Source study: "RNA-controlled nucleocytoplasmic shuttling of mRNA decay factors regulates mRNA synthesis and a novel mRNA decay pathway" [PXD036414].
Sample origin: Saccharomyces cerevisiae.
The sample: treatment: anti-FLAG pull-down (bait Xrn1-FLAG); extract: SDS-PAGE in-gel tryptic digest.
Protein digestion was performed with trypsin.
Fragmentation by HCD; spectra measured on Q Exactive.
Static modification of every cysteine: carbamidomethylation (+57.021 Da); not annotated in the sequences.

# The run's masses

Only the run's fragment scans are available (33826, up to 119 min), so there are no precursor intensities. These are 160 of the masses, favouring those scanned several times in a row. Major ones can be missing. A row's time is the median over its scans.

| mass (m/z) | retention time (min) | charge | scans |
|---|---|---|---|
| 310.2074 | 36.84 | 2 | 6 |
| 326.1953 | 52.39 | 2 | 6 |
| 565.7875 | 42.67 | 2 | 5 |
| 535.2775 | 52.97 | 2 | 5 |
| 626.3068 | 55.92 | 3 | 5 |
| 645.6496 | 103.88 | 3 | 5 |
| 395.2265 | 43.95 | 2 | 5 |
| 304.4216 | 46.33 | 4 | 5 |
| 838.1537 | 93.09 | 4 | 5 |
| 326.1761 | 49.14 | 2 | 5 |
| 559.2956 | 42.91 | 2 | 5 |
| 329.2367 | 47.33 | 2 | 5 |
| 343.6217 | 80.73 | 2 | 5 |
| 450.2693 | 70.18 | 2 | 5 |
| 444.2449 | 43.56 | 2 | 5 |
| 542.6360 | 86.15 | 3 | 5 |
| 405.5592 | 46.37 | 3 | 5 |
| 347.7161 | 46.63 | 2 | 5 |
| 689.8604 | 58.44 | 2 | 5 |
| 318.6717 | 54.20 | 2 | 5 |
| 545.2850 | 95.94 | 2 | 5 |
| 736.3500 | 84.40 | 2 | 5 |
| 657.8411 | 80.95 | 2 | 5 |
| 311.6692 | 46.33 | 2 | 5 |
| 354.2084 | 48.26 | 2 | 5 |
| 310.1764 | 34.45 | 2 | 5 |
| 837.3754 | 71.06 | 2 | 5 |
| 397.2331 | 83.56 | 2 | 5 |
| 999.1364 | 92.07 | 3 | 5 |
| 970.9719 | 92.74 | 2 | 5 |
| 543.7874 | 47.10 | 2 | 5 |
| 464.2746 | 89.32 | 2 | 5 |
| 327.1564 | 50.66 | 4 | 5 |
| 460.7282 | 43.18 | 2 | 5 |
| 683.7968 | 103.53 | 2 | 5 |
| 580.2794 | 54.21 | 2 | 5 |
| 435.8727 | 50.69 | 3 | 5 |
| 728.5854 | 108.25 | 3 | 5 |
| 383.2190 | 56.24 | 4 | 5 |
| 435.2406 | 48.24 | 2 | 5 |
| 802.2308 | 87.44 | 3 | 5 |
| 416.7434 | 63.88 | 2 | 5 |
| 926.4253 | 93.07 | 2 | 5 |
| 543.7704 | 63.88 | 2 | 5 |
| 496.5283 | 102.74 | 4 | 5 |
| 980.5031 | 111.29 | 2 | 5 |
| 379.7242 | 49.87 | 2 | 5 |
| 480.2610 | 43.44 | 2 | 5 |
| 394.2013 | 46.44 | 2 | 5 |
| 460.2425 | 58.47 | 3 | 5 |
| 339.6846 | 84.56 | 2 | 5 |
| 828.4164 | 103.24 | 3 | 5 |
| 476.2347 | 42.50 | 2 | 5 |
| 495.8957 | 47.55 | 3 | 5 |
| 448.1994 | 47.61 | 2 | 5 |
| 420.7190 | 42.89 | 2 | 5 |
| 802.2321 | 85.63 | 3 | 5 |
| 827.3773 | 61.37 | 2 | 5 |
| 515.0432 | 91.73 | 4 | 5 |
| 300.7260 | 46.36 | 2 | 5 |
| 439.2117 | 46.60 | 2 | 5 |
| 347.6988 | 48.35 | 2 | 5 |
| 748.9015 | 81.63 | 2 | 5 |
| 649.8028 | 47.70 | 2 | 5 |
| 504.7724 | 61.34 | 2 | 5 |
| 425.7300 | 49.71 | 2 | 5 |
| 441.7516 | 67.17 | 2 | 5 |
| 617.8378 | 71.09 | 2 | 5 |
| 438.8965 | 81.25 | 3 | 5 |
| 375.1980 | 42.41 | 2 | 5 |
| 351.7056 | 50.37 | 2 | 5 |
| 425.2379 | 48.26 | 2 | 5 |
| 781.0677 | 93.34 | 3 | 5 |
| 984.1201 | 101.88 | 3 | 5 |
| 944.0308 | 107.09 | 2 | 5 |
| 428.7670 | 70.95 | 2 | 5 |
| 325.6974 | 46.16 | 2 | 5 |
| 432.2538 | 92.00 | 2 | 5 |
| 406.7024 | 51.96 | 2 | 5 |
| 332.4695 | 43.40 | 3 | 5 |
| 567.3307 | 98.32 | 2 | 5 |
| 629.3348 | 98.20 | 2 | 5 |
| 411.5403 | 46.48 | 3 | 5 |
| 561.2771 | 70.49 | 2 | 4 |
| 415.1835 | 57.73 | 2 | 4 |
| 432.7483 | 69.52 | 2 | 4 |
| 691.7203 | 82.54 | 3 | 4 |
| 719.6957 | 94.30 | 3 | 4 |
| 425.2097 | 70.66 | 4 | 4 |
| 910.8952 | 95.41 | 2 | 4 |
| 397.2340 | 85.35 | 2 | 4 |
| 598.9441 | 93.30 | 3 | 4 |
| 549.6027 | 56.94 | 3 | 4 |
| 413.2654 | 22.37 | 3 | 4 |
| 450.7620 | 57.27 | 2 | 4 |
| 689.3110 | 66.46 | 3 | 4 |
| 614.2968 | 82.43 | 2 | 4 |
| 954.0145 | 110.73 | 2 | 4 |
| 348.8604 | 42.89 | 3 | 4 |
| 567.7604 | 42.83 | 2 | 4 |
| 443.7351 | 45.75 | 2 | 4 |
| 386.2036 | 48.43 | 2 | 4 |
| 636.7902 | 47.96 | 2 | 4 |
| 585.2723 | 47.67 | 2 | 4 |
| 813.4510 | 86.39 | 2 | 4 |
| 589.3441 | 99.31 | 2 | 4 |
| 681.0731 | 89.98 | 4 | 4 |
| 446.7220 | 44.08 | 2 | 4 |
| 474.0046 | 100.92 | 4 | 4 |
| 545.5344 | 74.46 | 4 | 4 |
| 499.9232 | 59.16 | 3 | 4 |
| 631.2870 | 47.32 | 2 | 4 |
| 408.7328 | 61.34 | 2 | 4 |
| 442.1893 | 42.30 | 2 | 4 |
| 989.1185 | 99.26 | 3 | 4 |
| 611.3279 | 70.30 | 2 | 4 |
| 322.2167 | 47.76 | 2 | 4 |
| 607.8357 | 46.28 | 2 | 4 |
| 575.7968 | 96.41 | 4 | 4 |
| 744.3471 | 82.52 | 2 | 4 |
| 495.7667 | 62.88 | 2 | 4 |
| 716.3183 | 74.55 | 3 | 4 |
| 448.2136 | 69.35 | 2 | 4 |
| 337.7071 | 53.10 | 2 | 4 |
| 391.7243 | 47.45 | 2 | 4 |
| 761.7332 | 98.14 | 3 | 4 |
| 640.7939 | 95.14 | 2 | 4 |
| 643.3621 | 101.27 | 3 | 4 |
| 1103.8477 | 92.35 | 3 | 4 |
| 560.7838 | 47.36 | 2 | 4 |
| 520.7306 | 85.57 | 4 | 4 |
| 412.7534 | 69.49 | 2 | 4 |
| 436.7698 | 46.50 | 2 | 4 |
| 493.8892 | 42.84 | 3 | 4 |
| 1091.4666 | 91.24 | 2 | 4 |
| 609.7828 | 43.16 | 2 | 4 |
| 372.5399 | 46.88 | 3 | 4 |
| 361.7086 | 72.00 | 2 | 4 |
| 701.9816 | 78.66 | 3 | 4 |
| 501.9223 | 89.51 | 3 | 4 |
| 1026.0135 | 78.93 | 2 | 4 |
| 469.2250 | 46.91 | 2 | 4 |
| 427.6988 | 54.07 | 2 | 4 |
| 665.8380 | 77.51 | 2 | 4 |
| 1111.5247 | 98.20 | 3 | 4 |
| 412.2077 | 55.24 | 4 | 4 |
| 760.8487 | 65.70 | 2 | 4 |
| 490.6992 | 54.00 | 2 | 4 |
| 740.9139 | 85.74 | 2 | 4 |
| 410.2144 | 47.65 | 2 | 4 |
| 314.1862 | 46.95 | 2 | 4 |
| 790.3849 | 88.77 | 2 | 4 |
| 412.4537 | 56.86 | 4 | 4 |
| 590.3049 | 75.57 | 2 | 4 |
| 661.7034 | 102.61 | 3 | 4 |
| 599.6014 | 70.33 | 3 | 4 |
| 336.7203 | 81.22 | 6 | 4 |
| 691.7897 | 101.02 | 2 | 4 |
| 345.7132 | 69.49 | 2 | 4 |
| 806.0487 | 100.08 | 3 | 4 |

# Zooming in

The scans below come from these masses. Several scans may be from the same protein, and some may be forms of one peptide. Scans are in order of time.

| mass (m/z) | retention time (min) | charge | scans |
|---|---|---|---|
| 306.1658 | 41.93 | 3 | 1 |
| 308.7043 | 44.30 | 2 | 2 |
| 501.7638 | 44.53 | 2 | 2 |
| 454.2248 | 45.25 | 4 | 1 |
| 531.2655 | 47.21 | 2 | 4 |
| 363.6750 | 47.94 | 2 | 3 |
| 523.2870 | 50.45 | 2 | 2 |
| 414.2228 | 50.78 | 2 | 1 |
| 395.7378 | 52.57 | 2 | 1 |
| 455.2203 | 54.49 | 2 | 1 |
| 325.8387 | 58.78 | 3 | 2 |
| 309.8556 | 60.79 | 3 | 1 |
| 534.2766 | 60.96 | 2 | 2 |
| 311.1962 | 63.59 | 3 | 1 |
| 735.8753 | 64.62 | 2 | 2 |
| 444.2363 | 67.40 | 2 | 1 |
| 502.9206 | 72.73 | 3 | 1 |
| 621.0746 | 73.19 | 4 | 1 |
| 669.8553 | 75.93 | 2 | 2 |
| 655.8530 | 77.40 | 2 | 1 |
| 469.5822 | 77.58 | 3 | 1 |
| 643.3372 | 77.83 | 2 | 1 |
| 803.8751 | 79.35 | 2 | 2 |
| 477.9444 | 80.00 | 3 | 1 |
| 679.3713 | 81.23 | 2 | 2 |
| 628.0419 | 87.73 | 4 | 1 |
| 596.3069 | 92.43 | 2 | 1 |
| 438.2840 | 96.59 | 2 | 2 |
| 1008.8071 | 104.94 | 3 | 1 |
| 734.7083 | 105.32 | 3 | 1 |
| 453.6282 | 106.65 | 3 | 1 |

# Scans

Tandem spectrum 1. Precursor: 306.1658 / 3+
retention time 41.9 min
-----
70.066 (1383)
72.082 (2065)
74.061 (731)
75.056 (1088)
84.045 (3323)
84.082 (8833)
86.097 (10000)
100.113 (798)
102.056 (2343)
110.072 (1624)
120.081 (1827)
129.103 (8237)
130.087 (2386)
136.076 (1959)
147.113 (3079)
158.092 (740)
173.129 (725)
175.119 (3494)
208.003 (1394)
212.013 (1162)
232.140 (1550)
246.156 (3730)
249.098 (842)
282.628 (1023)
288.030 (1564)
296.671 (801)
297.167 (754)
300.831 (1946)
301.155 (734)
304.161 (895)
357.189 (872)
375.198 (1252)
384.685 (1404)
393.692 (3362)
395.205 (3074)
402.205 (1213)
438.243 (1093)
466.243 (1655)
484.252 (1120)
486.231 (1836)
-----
Peak labels: {"175.119": "y1 +R", "246.156": "y2 +A", "375.198": "y3 +E", "402.205": "y7 2+", "158.092": "y1-NH3", "357.189": "y3-H2O", "486.231": "y4-NH3", "393.692": "y7-NH3 2+", "84.045": "imm E-H2O", "84.082": "imm K-NH3", "86.097": "imm L/I", "102.056": "imm E"}
Likeliest peptide: LKGDQEAR
Confidence: 0.98

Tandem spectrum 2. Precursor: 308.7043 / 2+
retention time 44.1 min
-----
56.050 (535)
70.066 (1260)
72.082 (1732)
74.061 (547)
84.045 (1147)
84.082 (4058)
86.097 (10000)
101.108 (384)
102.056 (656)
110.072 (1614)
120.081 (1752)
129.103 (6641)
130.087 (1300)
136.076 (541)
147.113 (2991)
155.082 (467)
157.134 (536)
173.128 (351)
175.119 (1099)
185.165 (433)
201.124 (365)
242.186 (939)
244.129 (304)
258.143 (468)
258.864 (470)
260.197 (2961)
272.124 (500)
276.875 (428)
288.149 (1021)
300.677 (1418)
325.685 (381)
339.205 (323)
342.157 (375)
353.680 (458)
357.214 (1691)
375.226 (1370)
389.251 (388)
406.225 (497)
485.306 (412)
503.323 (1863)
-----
Peak labels: none
Likeliest peptide: not identified

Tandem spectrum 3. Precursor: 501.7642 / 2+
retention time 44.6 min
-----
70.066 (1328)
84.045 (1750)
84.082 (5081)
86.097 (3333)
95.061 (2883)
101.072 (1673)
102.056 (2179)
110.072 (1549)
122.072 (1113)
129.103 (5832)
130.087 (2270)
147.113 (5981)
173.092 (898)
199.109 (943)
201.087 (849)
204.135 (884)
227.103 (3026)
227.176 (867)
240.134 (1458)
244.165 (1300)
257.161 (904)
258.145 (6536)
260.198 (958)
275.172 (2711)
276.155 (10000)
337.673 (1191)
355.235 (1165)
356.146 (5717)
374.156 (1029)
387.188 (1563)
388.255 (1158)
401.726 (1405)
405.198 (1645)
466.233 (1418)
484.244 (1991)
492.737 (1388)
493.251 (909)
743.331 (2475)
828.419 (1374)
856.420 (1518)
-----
Peak labels: {"147.113": "y1 +K", "260.198": "y2 +I", "388.255": "y3 +Q", "401.726": "y6 2+ +ERE", "201.087": "b2 +AE", "743.331": "b6", "856.420": "b7 +I", "129.103": "y1-H2O", "130.087": "y1-NH3", "173.092": "a2", "828.419": "a7", "493.251": "prec-NH3 2+", "84.045": "imm E-H2O", "84.082": "imm K-NH3", "86.097": "imm L/I", "101.072": "imm Q", "102.056": "imm E"}
Likeliest peptide: AEEREQIK
Confidence: 0.75

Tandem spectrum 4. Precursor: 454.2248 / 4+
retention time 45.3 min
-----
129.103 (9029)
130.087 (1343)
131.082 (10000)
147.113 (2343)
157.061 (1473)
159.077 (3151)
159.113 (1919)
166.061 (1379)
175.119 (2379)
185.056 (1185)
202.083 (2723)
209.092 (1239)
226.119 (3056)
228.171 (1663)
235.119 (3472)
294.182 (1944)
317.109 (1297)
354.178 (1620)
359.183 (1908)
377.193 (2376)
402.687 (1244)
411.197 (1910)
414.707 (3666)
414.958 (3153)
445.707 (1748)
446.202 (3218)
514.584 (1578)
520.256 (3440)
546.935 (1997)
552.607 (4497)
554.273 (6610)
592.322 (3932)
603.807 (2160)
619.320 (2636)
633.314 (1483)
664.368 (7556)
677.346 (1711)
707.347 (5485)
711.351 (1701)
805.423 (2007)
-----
Peak labels: {"147.113": "y1 +K", "294.182": "y2 +F", "619.320": "y5 +STH", "805.423": "y7 +SV", "711.351": "y12 2+", "520.256": "y13 3+ +H", "552.607": "y14 3+ +P", "414.707": "y14 4+", "159.077": "b2 +SA", "129.103": "y1-H2O", "130.087": "y1-NH3", "131.082": "a2", "411.197": "internal HSVS", "414.958": "y14 4+ isotope"}
Likeliest peptide: SAPHEVHNHSVSTHFK
Confidence: 0.90

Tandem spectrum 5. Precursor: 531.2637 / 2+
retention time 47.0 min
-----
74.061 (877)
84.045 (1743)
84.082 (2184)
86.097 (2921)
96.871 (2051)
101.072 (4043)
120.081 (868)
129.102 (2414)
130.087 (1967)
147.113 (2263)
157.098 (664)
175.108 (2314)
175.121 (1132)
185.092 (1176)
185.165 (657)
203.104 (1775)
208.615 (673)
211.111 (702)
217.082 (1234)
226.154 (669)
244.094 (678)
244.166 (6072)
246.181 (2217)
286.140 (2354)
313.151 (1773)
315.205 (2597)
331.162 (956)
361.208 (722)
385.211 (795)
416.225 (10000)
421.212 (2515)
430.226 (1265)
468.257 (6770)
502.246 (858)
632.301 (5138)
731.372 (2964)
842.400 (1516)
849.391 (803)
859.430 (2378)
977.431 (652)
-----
Peak labels: {"175.121": "y1 +R", "416.225": "y4 +PSG", "632.301": "y6 +TD", "731.372": "y7 +V", "859.430": "y8 +Q", "203.104": "b2 +TT", "331.162": "b3 +Q", "430.226": "b4 +V", "842.400": "y8-NH3", "421.212": "y8-H2O 2+", "185.092": "b2-H2O", "313.151": "b3-H2O", "74.061": "a1", "175.108": "a2", "217.082": "internal TD", "84.045": "imm Q-NH3", "101.072": "imm Q"}
Likeliest peptide: TTQVTDPSGR
Confidence: 0.99

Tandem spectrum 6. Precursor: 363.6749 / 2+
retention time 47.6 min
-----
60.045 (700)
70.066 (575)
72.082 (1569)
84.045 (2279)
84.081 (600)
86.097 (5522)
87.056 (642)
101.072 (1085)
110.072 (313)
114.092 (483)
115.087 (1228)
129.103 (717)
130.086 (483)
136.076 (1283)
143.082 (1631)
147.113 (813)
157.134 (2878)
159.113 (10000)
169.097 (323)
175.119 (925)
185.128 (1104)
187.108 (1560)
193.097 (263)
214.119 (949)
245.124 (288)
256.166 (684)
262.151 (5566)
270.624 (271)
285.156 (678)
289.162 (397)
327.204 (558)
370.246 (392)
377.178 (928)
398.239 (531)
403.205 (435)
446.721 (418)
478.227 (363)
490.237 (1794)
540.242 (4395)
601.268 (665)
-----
Peak labels: none
Likeliest peptide: no confident match

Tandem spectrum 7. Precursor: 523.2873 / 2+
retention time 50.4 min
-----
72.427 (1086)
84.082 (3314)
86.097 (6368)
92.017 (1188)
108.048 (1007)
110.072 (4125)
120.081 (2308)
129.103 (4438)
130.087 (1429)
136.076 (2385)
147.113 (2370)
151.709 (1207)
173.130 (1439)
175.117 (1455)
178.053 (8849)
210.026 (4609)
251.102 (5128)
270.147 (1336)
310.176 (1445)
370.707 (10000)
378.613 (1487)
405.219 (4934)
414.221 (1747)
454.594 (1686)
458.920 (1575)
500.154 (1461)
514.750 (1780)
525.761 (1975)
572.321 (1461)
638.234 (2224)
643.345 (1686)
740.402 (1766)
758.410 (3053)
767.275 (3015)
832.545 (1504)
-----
Peak labels: none
Likeliest peptide: no peptide assigned

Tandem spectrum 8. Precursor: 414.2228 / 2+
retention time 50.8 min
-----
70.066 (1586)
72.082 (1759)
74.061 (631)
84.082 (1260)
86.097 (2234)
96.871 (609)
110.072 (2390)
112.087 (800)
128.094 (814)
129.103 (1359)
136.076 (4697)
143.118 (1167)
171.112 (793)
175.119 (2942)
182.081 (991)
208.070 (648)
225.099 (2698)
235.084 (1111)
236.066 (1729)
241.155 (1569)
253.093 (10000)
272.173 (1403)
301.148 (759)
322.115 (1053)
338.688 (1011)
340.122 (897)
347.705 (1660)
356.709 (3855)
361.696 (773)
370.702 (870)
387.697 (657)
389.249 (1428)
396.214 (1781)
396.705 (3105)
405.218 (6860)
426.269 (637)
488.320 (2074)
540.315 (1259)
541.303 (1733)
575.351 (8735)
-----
Peak labels: {"175.119": "y1 +R", "389.249": "y3 +TL", "488.320": "y4 +V", "575.351": "y5 +S", "356.709": "y6 2+ +H", "253.093": "b2 +DH", "340.122": "b3 +S", "347.705": "y6-H2O 2+", "235.084": "b2-H2O", "322.115": "b3-H2O", "225.099": "a2", "405.218": "prec-H2O 2+", "72.082": "imm V", "74.061": "imm T", "86.097": "imm L/I", "110.072": "imm H", "112.087": "imm R-NH3"}
Likeliest peptide: DHSVTLR
Confidence: 0.99

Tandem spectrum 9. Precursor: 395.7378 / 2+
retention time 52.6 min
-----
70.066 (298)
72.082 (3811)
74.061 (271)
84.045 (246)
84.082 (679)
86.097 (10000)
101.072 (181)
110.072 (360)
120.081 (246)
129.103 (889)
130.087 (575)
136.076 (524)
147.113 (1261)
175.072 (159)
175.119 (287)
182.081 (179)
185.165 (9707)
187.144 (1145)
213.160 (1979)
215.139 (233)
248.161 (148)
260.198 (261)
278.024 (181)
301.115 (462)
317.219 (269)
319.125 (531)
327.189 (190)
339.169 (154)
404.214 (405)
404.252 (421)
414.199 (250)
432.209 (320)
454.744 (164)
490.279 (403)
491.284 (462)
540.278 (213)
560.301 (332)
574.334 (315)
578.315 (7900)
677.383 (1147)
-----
Peak labels: {"147.113": "y1 +K", "260.198": "y2 +I", "317.219": "y3 +G", "404.252": "y4 +S", "491.284": "y5 +S", "578.315": "y6 +S", "677.383": "y7 +V", "213.160": "b2 +LV", "129.103": "y1-H2O", "130.087": "y1-NH3", "560.301": "y6-H2O", "185.165": "a2", "175.072": "internal SS", "319.125": "internal SSSG", "72.082": "imm V", "84.082": "imm K-NH3", "86.097": "imm L/I"}
Likeliest peptide: LVSSSGIK
Confidence: 0.99

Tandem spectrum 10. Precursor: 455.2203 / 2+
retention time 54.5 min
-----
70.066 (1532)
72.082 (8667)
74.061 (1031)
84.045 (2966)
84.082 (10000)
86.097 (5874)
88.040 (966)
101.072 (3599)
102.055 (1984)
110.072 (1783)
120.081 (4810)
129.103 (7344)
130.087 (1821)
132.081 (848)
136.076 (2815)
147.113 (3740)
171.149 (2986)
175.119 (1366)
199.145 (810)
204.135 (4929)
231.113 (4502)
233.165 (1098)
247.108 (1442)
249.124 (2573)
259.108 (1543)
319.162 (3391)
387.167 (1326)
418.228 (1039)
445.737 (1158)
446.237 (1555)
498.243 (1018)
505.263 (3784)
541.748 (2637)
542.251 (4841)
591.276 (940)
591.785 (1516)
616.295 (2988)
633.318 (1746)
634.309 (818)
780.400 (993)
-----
Peak labels: {"147.113": "y1 +K", "204.135": "y2 +G", "319.162": "y3 +D", "418.228": "y4 +V", "505.263": "y5 +S", "633.318": "y6 +Q", "780.400": "y7 +F", "591.276": "b5", "129.103": "y1-H2O", "130.087": "y1-NH3", "616.295": "y6-NH3", "259.108": "b2-H2O", "387.167": "b3-H2O", "102.055": "a1", "249.124": "a2", "72.082": "imm V", "84.045": "imm E-H2O", "84.082": "imm K-NH3", "88.040": "imm D", "101.072": "imm Q", "120.081": "imm F"}
Likeliest peptide: EFQSVDGK
Confidence: 0.99

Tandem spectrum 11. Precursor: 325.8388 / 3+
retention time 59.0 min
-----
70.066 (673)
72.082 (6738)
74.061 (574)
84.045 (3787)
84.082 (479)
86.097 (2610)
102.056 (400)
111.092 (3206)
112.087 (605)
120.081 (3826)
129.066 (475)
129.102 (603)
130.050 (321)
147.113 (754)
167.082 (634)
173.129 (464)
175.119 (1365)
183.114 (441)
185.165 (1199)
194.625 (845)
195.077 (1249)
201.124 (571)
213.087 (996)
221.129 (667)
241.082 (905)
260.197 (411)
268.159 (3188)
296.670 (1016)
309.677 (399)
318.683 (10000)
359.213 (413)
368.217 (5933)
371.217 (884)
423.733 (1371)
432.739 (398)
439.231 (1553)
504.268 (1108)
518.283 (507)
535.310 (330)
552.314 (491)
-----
Peak labels: {"147.113": "y1 +K", "74.061": "y1 2+", "359.213": "y7 2+", "423.733": "y8 2+ +E", "129.102": "y1-H2O", "241.082": "b2-H2O", "102.056": "a1", "72.082": "imm V", "84.045": "imm E-H2O", "84.082": "imm K-NH3", "86.097": "imm L/I"}
Likeliest peptide: EEIVGAETK
Confidence: 0.45

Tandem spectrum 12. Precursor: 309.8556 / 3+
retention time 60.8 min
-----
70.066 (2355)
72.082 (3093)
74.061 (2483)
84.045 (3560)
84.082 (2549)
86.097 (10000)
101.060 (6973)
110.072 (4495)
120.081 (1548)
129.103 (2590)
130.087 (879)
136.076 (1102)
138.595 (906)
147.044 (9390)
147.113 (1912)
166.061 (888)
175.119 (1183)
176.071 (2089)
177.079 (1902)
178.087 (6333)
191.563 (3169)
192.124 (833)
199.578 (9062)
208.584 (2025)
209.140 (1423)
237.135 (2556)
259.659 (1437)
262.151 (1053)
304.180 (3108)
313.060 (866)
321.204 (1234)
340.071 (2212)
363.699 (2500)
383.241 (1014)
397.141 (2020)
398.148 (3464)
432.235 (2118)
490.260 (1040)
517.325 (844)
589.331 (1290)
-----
Peak labels: {"147.113": "y1 +K", "74.061": "y1 2+", "383.241": "y3 +HV", "192.124": "y3 2+", "304.180": "b2 +RF", "432.235": "b3 +Q", "129.103": "y1-H2O", "130.087": "y1-NH3", "72.082": "imm V", "84.045": "imm Q-NH3", "84.082": "imm K-NH3", "86.097": "imm L/I", "110.072": "imm H", "120.081": "imm F"}
Likeliest peptide: RFQIHVK
Confidence: 0.85

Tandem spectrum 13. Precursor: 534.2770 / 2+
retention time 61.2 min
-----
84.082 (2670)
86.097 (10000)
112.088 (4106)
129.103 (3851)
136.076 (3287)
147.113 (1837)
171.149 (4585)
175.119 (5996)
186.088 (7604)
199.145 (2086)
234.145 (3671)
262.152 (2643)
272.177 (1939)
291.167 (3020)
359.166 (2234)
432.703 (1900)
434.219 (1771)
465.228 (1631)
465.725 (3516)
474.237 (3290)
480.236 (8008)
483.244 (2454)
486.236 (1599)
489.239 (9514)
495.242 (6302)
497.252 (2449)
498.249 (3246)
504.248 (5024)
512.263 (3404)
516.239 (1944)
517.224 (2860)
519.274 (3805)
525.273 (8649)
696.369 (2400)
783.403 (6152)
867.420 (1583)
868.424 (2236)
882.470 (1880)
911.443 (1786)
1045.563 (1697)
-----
Peak labels: {"175.119": "y1 +R", "696.369": "y6", "783.403": "y7 +S", "882.470": "y8 +V", "186.088": "b2 +AN", "516.239": "b6", "525.273": "prec-H2O 2+", "86.097": "imm L/I", "112.088": "imm R-NH3", "136.076": "imm Y"}
Likeliest peptide: ANVSSGTYIR
Confidence: 0.99

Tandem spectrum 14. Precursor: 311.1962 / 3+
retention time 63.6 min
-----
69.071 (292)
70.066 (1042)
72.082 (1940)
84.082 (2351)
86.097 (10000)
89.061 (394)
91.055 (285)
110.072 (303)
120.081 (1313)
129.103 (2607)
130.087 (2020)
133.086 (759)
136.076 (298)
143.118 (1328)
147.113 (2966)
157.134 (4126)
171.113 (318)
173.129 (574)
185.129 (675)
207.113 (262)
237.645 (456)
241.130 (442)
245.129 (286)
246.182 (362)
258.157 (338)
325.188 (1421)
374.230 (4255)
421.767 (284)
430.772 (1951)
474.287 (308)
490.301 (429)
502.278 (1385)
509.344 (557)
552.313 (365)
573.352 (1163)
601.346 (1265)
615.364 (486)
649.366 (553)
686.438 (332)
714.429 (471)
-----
Peak labels: {"147.113": "y1 +K", "246.182": "y2 +V", "490.301": "y4 +PF", "374.230": "y6 2+ +TR", "430.772": "y7 2+ +L", "185.129": "b2 +AL", "129.103": "y1-H2O", "130.087": "y1-NH3", "421.767": "y7-H2O 2+", "157.134": "a2", "245.129": "internal PF", "258.157": "internal TR", "502.278": "internal TRPF", "70.066": "imm P", "72.082": "imm V", "84.082": "imm K-NH3", "86.097": "imm L/I", "120.081": "imm F"}
Likeliest peptide: ALTRPFVK
Confidence: 0.99

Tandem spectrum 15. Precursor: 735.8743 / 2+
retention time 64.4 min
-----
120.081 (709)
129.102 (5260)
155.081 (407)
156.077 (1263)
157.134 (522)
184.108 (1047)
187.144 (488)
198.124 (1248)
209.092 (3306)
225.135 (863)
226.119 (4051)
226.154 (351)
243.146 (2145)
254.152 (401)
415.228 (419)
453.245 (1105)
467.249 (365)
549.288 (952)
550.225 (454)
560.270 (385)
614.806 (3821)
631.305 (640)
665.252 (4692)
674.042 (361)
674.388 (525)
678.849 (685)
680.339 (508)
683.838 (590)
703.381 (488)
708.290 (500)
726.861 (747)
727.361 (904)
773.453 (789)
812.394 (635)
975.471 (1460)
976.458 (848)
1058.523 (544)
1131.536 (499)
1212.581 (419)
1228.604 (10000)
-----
Peak labels: {"1228.604": "y10", "614.806": "y10 2+", "243.146": "b2 +KN", "129.102": "y1-H2O", "225.135": "b2-H2O", "226.119": "b2-NH3", "726.861": "prec-H2O 2+", "727.361": "prec-NH3 2+", "120.081": "imm F"}
Likeliest peptide: KNFFDDKIMQGK
Confidence: 0.60

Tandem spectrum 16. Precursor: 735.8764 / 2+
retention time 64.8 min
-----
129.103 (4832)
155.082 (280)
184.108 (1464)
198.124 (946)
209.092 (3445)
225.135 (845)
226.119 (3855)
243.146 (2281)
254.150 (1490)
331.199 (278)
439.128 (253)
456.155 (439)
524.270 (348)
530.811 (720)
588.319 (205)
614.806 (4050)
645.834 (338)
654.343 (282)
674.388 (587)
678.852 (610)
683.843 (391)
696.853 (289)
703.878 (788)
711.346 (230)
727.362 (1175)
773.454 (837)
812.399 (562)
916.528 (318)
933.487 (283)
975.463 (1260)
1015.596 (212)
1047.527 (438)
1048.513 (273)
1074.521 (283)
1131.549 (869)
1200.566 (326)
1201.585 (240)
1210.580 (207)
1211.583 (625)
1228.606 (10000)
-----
Peak labels: {"1228.606": "y10", "614.806": "y10 2+", "243.146": "b2 +KN", "129.103": "y1-H2O", "1210.580": "y10-H2O", "1211.583": "y10-NH3", "225.135": "b2-H2O", "226.119": "b2-NH3", "727.362": "prec-NH3 2+"}
Likeliest peptide: KNFFDDKIMQGK
Confidence: 0.20
Not ruled out: NKFFDDKIMQGK [0.15]

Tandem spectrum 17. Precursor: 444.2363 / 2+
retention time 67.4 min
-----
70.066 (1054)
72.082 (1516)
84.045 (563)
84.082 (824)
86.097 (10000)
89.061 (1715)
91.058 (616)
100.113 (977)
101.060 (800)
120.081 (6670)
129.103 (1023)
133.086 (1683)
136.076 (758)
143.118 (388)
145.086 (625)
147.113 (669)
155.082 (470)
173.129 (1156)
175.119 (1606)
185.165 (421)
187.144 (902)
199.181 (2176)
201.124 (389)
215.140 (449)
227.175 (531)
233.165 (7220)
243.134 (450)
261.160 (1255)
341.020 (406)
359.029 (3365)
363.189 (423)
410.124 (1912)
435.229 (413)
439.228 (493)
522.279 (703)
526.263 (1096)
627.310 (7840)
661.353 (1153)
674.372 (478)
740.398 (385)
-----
Peak labels: {"175.119": "y1 +R", "439.228": "y3 +YT", "526.263": "y4 +S", "627.310": "y5 +T", "740.398": "y6 +I", "261.160": "b2 +FI", "233.165": "a2", "435.229": "prec-H2O 2+", "187.144": "internal IT-CO", "215.140": "internal IT", "86.097": "imm L/I", "120.081": "imm F", "136.076": "imm Y"}
Likeliest peptide: FITSYTR
Confidence: 0.98

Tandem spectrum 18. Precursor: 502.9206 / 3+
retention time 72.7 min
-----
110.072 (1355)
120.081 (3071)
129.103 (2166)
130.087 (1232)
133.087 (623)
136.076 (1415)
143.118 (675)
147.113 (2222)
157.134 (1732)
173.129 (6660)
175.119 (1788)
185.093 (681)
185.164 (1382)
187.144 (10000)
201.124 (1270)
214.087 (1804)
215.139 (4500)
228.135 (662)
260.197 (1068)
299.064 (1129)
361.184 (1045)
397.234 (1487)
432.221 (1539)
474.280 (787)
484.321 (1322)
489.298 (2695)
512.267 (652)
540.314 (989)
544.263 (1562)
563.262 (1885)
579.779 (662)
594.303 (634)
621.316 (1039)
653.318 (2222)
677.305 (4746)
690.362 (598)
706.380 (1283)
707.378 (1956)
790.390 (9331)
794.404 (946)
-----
Peak labels: {"147.113": "y1 +K", "707.378": "y6", "544.263": "y9 2+ +HQD", "579.779": "y10 2+ +A", "653.318": "y11 2+ +F", "201.124": "b2 +SL", "129.103": "y1-H2O", "130.087": "y1-NH3", "512.267": "y9-CH4SO 2+", "621.316": "y11-CH4SO 2+", "173.129": "a2", "110.072": "imm H", "120.081": "imm F"}
Likeliest peptide: SLFAHQDSIM(ox)NVK as its M+1 isotope
Confidence: 0.90

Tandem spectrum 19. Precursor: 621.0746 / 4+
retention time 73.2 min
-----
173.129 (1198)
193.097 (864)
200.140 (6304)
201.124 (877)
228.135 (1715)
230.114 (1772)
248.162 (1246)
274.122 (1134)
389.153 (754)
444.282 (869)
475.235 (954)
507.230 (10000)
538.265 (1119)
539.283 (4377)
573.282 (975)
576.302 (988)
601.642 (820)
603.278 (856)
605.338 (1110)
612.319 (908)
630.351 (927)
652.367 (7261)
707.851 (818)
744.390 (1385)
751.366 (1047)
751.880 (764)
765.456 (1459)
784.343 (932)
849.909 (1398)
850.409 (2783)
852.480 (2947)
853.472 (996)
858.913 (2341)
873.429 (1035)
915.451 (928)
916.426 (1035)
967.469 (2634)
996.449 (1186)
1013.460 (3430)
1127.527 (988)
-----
Peak labels: {"248.162": "y2 +TK", "539.283": "y4 +YQ", "652.367": "y5 +I", "765.456": "y6 +I", "852.480": "y7 +S", "873.429": "b9", "707.851": "b13 2+", "751.366": "b14 2+ +S", "858.913": "b16 2+ +QS", "915.451": "b17 2+ +I", "849.909": "b16-H2O 2+", "850.409": "b16-NH3 2+"}
Likeliest peptide: KGSITAAEDKHEFSQSIIYQTK
Confidence: 0.90

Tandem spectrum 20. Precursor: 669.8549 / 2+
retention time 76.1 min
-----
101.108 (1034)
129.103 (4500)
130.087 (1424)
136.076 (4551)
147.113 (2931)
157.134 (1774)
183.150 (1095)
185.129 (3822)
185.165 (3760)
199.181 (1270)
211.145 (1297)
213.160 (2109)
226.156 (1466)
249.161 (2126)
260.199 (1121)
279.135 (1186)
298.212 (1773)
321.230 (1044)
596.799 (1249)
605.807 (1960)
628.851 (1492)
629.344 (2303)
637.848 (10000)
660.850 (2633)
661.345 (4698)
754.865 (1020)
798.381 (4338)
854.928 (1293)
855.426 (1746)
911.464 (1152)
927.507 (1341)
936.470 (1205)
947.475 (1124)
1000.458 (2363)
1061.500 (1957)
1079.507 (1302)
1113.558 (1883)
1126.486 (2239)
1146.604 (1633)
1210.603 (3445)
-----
Peak labels: {"147.113": "y1 +K", "260.199": "y2 +L", "1000.458": "y8", "1113.558": "y9 +L", "1210.603": "y10 +P", "605.807": "y10 2+", "226.156": "b2 +KP", "1079.507": "b9", "596.799": "b10 2+ +L", "129.103": "y1-H2O", "130.087": "y1-NH3", "936.470": "y8-CH4SO", "1146.604": "y10-CH4SO", "321.230": "b3-H2O", "1061.500": "b9-H2O", "101.108": "a1", "660.850": "prec-H2O 2+", "661.345": "prec-NH3 2+", "136.076": "imm Y"}
Likeliest peptide: KPLTEAEM(ox)YLK
Confidence: 0.99

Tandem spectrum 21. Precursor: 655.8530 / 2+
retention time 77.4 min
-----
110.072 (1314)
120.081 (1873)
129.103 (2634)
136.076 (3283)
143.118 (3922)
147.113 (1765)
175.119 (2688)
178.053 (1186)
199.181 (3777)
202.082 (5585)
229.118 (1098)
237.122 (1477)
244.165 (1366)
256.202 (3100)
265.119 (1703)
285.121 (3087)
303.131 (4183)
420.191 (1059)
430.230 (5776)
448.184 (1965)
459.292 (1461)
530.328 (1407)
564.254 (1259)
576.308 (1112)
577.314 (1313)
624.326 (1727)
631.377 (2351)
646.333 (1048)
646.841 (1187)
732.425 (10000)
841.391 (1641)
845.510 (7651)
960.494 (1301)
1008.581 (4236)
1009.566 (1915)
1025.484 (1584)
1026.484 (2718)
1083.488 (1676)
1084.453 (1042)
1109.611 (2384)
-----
Peak labels: {"147.113": "y1 +K", "459.292": "y5", "530.328": "y6 +A", "631.377": "y7 +T", "732.425": "y8 +T", "845.510": "y9 +I", "1008.581": "y10 +Y", "1109.611": "y11 +T", "202.082": "b2 +SN", "303.131": "b3 +T", "129.103": "y1-H2O", "285.121": "b3-H2O", "448.184": "b4-H2O", "646.841": "prec-H2O 2+", "237.122": "internal TY-CO", "265.119": "internal TY", "136.076": "imm Y"}
Likeliest peptide: SNTYITTAGAALK
Confidence: 0.99

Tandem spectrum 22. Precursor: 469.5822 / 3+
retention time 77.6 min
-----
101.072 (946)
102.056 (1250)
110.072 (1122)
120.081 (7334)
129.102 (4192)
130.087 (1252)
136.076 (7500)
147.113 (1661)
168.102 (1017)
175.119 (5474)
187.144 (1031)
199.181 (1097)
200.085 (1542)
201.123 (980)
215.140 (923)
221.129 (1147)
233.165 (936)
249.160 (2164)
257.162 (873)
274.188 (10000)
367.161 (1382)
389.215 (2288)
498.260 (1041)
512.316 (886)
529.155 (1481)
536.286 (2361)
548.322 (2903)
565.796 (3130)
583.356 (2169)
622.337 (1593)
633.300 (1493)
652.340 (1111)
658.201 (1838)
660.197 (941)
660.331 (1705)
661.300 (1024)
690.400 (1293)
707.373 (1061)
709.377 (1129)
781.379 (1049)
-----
Peak labels: {"175.119": "y1 +R", "660.331": "y5", "565.796": "y9 2+", "622.337": "y10 2+ +L", "249.160": "a2", "101.072": "imm Q", "102.056": "imm E", "136.076": "imm Y"}
Likeliest peptide: YLDNLKQEIDR
Confidence: 0.90

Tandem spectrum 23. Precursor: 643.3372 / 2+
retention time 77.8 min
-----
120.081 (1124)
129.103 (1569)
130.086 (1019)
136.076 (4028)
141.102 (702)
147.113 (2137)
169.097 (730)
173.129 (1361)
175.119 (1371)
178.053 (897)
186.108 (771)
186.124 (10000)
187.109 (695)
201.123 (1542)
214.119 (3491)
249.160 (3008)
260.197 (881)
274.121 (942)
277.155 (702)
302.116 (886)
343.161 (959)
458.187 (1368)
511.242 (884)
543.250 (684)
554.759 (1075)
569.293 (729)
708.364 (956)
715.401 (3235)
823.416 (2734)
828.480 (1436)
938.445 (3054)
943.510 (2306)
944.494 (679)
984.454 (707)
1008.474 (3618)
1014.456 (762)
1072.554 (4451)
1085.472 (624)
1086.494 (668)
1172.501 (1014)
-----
Peak labels: {"147.113": "y1 +K", "715.401": "y6", "828.480": "y7 +L", "943.510": "y8 +D", "1072.554": "y9 +E", "214.119": "b2 +NV", "343.161": "b3 +E", "458.187": "b4 +D", "129.103": "y1-H2O", "130.086": "y1-NH3", "186.124": "a2", "569.293": "internal PTQLE"}
Likeliest peptide: NVEDLPTQLEK
Confidence: 0.98

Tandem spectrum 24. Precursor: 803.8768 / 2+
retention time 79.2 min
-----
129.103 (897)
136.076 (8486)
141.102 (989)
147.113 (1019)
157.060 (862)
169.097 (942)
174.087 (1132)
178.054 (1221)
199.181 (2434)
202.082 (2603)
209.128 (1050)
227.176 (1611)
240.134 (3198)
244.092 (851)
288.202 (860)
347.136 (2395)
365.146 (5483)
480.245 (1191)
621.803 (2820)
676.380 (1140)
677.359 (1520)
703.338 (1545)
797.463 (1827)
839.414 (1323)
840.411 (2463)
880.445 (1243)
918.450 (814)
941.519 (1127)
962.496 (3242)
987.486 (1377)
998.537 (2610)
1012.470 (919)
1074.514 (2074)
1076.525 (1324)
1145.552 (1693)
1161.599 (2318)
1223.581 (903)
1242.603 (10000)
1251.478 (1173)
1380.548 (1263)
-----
Peak labels: {"147.113": "y1 +K", "840.411": "y7", "987.486": "y8 +F", "1074.514": "y9 +S", "1145.552": "y10 +A", "1242.603": "y11 +P", "621.803": "y11 2+", "703.338": "y12 2+ +Y", "202.082": "b2 +NS", "365.146": "b3 +Y", "129.103": "y1-H2O", "347.136": "b3-H2O", "174.087": "a2", "141.102": "internal PA-CO", "169.097": "internal PA", "136.076": "imm Y"}
Likeliest peptide: NSYPASFYSVNTEK
Confidence: 0.99

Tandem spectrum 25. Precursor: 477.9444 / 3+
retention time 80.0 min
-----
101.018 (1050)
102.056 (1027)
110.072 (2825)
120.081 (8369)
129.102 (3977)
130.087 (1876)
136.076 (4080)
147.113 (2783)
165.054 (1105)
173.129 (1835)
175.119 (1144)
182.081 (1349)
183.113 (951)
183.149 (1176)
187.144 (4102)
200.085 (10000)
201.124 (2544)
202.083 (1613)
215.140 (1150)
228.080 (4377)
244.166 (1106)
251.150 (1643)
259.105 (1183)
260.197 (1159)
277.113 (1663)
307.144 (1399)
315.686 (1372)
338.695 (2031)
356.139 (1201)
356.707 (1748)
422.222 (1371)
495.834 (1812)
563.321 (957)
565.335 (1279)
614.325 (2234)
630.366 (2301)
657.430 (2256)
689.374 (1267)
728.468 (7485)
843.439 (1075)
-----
Peak labels: {"147.113": "y1 +K", "307.144": "y2 +C", "630.366": "y5 +PLI", "315.686": "y5 2+", "215.140": "b2 +TL", "689.374": "b6", "129.102": "y1-H2O", "130.087": "y1-NH3", "187.144": "a2", "110.072": "imm H"}
Likeliest peptide: TLLHSHLPLICK
Confidence: 0.90

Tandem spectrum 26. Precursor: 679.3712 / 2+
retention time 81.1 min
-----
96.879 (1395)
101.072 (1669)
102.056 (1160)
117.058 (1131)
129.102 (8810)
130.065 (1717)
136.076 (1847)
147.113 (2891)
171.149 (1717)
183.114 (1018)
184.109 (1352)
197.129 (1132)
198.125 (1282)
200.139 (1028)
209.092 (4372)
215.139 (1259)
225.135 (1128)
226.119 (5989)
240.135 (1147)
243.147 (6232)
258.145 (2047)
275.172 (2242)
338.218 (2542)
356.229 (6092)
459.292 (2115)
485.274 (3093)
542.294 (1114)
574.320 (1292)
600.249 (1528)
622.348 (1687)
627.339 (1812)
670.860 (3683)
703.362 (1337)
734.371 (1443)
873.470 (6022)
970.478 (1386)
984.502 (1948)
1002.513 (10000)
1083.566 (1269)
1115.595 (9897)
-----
Peak labels: {"147.113": "y1 +K", "275.172": "y2 +Q", "459.292": "y4 +AL", "574.320": "y5 +D", "703.362": "y6 +E", "873.470": "y8 +GL", "1002.513": "y9 +E", "1115.595": "y10 +L", "622.348": "y11 2+ +K", "243.147": "b2 +NK", "356.229": "b3 +L", "485.274": "b4 +E", "542.294": "b5 +G", "970.478": "b9", "1083.566": "b10 +L", "129.102": "y1-H2O", "258.145": "y2-NH3", "984.502": "y9-H2O", "225.135": "b2-H2O", "226.119": "b2-NH3", "338.218": "b3-H2O", "670.860": "prec-NH3 2+", "101.072": "imm Q", "102.056": "imm E"}
Likeliest peptide: NKLEGLEDALQK
Confidence: 0.99

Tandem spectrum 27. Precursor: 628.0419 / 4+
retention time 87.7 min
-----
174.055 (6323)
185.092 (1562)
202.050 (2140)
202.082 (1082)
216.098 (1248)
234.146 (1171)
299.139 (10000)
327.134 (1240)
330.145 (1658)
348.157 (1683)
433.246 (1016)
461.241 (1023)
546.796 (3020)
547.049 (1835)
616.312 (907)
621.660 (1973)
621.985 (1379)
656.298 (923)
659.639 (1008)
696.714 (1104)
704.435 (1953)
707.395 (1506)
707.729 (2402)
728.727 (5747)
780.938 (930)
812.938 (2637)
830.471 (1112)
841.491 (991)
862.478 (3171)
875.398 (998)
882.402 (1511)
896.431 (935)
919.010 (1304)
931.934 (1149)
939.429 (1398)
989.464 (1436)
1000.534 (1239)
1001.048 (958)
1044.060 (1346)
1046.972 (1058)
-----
Peak labels: none
Likeliest peptide: not identified

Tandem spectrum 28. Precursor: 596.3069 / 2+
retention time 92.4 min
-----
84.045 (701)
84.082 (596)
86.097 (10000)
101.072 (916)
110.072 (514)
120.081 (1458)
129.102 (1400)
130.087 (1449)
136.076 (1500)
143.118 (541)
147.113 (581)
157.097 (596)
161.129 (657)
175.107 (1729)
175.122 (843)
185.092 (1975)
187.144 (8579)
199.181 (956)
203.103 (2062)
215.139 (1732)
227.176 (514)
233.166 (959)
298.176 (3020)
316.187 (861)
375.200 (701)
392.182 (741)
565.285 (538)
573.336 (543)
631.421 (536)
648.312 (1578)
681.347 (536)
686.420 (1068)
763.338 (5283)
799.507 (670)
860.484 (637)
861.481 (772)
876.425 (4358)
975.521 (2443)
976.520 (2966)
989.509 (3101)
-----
Peak labels: {"175.122": "y1 +R", "375.200": "y3 +AE", "648.312": "y5 +CL", "763.338": "y6 +D", "876.425": "y7 +L", "989.509": "y8 +L", "203.103": "b2 +TT", "316.187": "b3 +L", "185.092": "b2-H2O", "298.176": "b3-H2O", "175.107": "a2", "187.144": "internal TL-CO", "199.181": "internal LL-CO", "215.139": "internal TL", "227.176": "internal LL", "84.045": "imm E-H2O", "86.097": "imm L/I"}
Likeliest peptide: TTLLDCLAER
Confidence: 0.99

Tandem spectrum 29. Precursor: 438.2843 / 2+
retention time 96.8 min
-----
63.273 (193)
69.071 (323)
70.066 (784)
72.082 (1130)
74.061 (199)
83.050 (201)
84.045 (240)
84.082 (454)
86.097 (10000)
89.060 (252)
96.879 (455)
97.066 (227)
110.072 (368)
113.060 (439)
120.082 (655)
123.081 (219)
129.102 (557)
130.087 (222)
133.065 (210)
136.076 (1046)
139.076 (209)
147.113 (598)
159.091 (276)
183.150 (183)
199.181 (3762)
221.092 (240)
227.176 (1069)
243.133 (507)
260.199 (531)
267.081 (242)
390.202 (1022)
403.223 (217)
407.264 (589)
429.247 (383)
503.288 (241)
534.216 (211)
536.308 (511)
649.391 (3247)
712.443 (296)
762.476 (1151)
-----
Peak labels: {"147.113": "y1 +K", "260.199": "y2 +I", "407.264": "y3 +F", "536.308": "y4 +E", "649.391": "y5 +I", "762.476": "y6 +L", "227.176": "b2 +IL", "129.102": "y1-H2O", "130.087": "y1-NH3", "199.181": "a2", "243.133": "internal IE", "390.202": "internal IEF", "503.288": "internal LIEF", "84.045": "imm E-H2O", "84.082": "imm K-NH3", "86.097": "imm L/I", "120.082": "imm F"}
Likeliest peptide: ILIEFIK
Confidence: 0.99

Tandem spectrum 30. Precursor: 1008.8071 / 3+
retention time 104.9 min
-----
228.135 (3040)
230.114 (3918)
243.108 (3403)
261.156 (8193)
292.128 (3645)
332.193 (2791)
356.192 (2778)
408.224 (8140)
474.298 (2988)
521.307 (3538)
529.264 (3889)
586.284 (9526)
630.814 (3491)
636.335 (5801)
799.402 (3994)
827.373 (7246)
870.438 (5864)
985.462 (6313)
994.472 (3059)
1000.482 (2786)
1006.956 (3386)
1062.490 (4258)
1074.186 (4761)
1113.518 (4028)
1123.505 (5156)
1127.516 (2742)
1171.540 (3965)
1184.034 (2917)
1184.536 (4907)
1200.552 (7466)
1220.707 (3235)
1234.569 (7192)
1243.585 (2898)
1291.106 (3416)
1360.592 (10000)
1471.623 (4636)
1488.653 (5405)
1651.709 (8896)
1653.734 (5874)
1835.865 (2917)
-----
Peak labels: {"261.156": "y2 +NK", "408.224": "y3 +F", "521.307": "y4 +L", "636.335": "y5 +D", "799.402": "y6 +Y", "870.438": "y7 +A", "985.462": "y8 +D", "1113.518": "y9 +Q", "1200.552": "y10 +S", "1360.592": "y11 +C", "1488.653": "y12 +Q", "1651.709": "y13 +Y", "230.114": "b2 +TQ", "529.264": "b5 +ADI", "1471.623": "y12-NH3", "1243.585": "b13-NH3", "292.128": "internal YQ"}
Likeliest peptide: TQADISNTSATVAIYQCSQDAYDLFNK
Confidence: 0.99

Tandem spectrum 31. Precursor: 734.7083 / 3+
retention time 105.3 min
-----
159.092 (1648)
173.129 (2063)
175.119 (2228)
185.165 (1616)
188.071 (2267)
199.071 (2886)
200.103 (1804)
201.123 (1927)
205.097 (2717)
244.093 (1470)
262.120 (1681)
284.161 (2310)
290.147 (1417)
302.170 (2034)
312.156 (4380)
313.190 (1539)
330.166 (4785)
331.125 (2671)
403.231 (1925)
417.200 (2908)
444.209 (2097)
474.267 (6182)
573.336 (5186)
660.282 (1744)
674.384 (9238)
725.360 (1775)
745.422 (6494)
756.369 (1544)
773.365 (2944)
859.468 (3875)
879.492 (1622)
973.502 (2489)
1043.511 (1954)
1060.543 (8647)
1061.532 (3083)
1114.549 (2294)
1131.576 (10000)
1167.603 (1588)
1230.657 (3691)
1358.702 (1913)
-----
Peak labels: {"175.119": "y1 +R", "290.147": "y2 +D", "403.231": "y3 +L", "474.267": "y4 +A", "573.336": "y5 +V", "674.384": "y6 +T", "745.422": "y7 +A", "859.468": "y8 +N", "973.502": "y9 +N", "1060.543": "y10 +S", "1131.576": "y11 +A", "1230.657": "y12 +V", "1358.702": "y13 +Q", "330.166": "b3 +(ac)-SSL", "417.200": "b4 +S", "660.282": "b6 +DQ", "773.365": "b7 +L", "1043.511": "y10-NH3", "1114.549": "y11-NH3", "199.071": "b2-H2O", "312.156": "b3-H2O", "302.170": "a3", "173.129": "internal SL-CO", "200.103": "internal AQ", "201.123": "internal SL", "244.093": "internal DQ", "313.190": "internal QLA", "331.125": "internal SDQ", "444.209": "internal LSDQ"}
Likeliest peptide: (ac)-SSLSDQLAQVASNNATVALDR
Confidence: 0.99

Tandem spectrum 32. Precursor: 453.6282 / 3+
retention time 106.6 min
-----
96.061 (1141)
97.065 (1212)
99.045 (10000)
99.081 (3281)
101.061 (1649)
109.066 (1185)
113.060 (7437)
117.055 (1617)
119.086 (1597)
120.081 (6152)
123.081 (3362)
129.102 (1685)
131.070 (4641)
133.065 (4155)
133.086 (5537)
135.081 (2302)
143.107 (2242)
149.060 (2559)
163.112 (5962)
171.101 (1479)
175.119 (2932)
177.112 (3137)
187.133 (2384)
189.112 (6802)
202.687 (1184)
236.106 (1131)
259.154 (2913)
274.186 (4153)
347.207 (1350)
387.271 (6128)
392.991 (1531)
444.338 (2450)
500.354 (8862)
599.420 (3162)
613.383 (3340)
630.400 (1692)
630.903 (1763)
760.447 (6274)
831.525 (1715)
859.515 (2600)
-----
Peak labels: {"175.119": "y1 +R", "274.186": "y2 +V", "387.271": "y3 +L", "500.354": "y4 +I", "599.420": "y5 +V", "630.400": "y10 2+", "613.383": "b5", "760.447": "b6 +F", "859.515": "b7 +V", "831.525": "a7", "120.081": "imm F", "630.903": "y10 2+ isotope"}
Likeliest peptide: VFRPLFVILVR
Confidence: 0.99

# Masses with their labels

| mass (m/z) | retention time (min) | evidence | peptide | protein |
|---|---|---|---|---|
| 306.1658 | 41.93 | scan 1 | LKGDQEAR | GRS1 |
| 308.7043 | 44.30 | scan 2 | unlabelled | - |
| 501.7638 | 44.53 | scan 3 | AEEREQIK (uncertain) | KRT6A of Homo sapiens (or a close relative), a contaminant, if the peptide is right |
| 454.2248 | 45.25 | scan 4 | SAPHEVHNHSVSTHFK | MSC3 |
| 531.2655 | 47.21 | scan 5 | TTQVTDPSGR | MSC3 |
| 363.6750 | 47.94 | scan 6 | unlabelled | - |
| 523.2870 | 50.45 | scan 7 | unlabelled | - |
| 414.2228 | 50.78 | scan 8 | DHSVTLR | GRS1 |
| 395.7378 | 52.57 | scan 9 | LVSSSGIK | SUP35 |
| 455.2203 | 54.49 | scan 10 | EFQSVDGK | RPC53 |
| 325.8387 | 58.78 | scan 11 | EEIVGAETK (only a guess) | EIS1, if the peptide is right |
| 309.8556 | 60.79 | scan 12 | RFQIHVK | UTP10 |
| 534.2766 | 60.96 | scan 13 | ANVSSGTYIR | PUS4 |
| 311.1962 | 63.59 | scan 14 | ALTRPFVK | NIP1 |
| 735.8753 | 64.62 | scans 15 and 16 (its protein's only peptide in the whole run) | KNFFDDKIMQGK (uncertain) | SWA2, if the peptide is right (rests on one peptide) |
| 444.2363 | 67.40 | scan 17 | FITSYTR | UTP10 |
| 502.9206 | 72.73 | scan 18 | SLFAHQDSIM(ox)NVK as its M+1 isotope | DIP2 |
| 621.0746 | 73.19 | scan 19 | KGSITAAEDKHEFSQSIIYQTK | PDR5 |
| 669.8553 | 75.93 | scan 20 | KPLTEAEM(ox)YLK | MSC3 |
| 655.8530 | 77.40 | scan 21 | SNTYITTAGAALK | YNL247W |
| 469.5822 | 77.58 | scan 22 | YLDNLKQEIDR | SNU114 |
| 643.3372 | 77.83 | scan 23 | NVEDLPTQLEK | EIS1 |
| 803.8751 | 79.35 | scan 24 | NSYPASFYSVNTEK | RPN3 |
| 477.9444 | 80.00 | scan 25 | TLLHSHLPLICK | DIP2 |
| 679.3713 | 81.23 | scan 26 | NKLEGLEDALQK | KRT6A of Homo sapiens (or a close relative), a contaminant |
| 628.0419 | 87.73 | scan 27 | unlabelled | - |
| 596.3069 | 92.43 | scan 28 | TTLLDCLAER | PDR5 (or a close relative) |
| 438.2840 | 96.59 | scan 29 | ILIEFIK | UTP10 |
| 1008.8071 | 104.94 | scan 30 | TQADISNTSATVAIYQCSQDAYDLFNK | PDR5 |
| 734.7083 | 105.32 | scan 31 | (ac)-SSLSDQLAQVASNNATVALDR | UTP10 |
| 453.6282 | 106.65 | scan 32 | VFRPLFVILVR | UTP10 |

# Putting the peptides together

- Scans 1 and 8: 2 peptides of Glycine--tRNA ligase 1, mitochondrial (GRS1, P38088). These scans cover residues 145-152 and 634-640 of its 690 residues.
- Scans 4, 5 and 20: 3 peptides of Meiotic sister-chromatid recombination protein 3 (MSC3, Q05812). These scans cover residues 160-169, 337-347 and 422-437 of its 728 residues.
- Scans 12, 17, 29, 31 and 32: 5 peptides of U3 small nucleolar RNA-associated protein 10 (UTP10, P42945). These scans cover residues 2-22, 124-130, 347-353, 1067-1073 and 1543-1553 of its 1769 residues.
- Scans 18 and 25: 2 peptides of U3 small nucleolar RNA-associated protein 12 (DIP2, Q12220). These scans cover residues 610-622 and 844-855 of its 943 residues.
- Scans 19, 28 and 30: 3 peptides of Pleiotropic ABC efflux transporter of multiple drugs (PDR5, P33302). These scans cover residues 353-379, 912-921 and 1168-1189 of its 1511 residues. 1 of the peptides could also come from a close relative.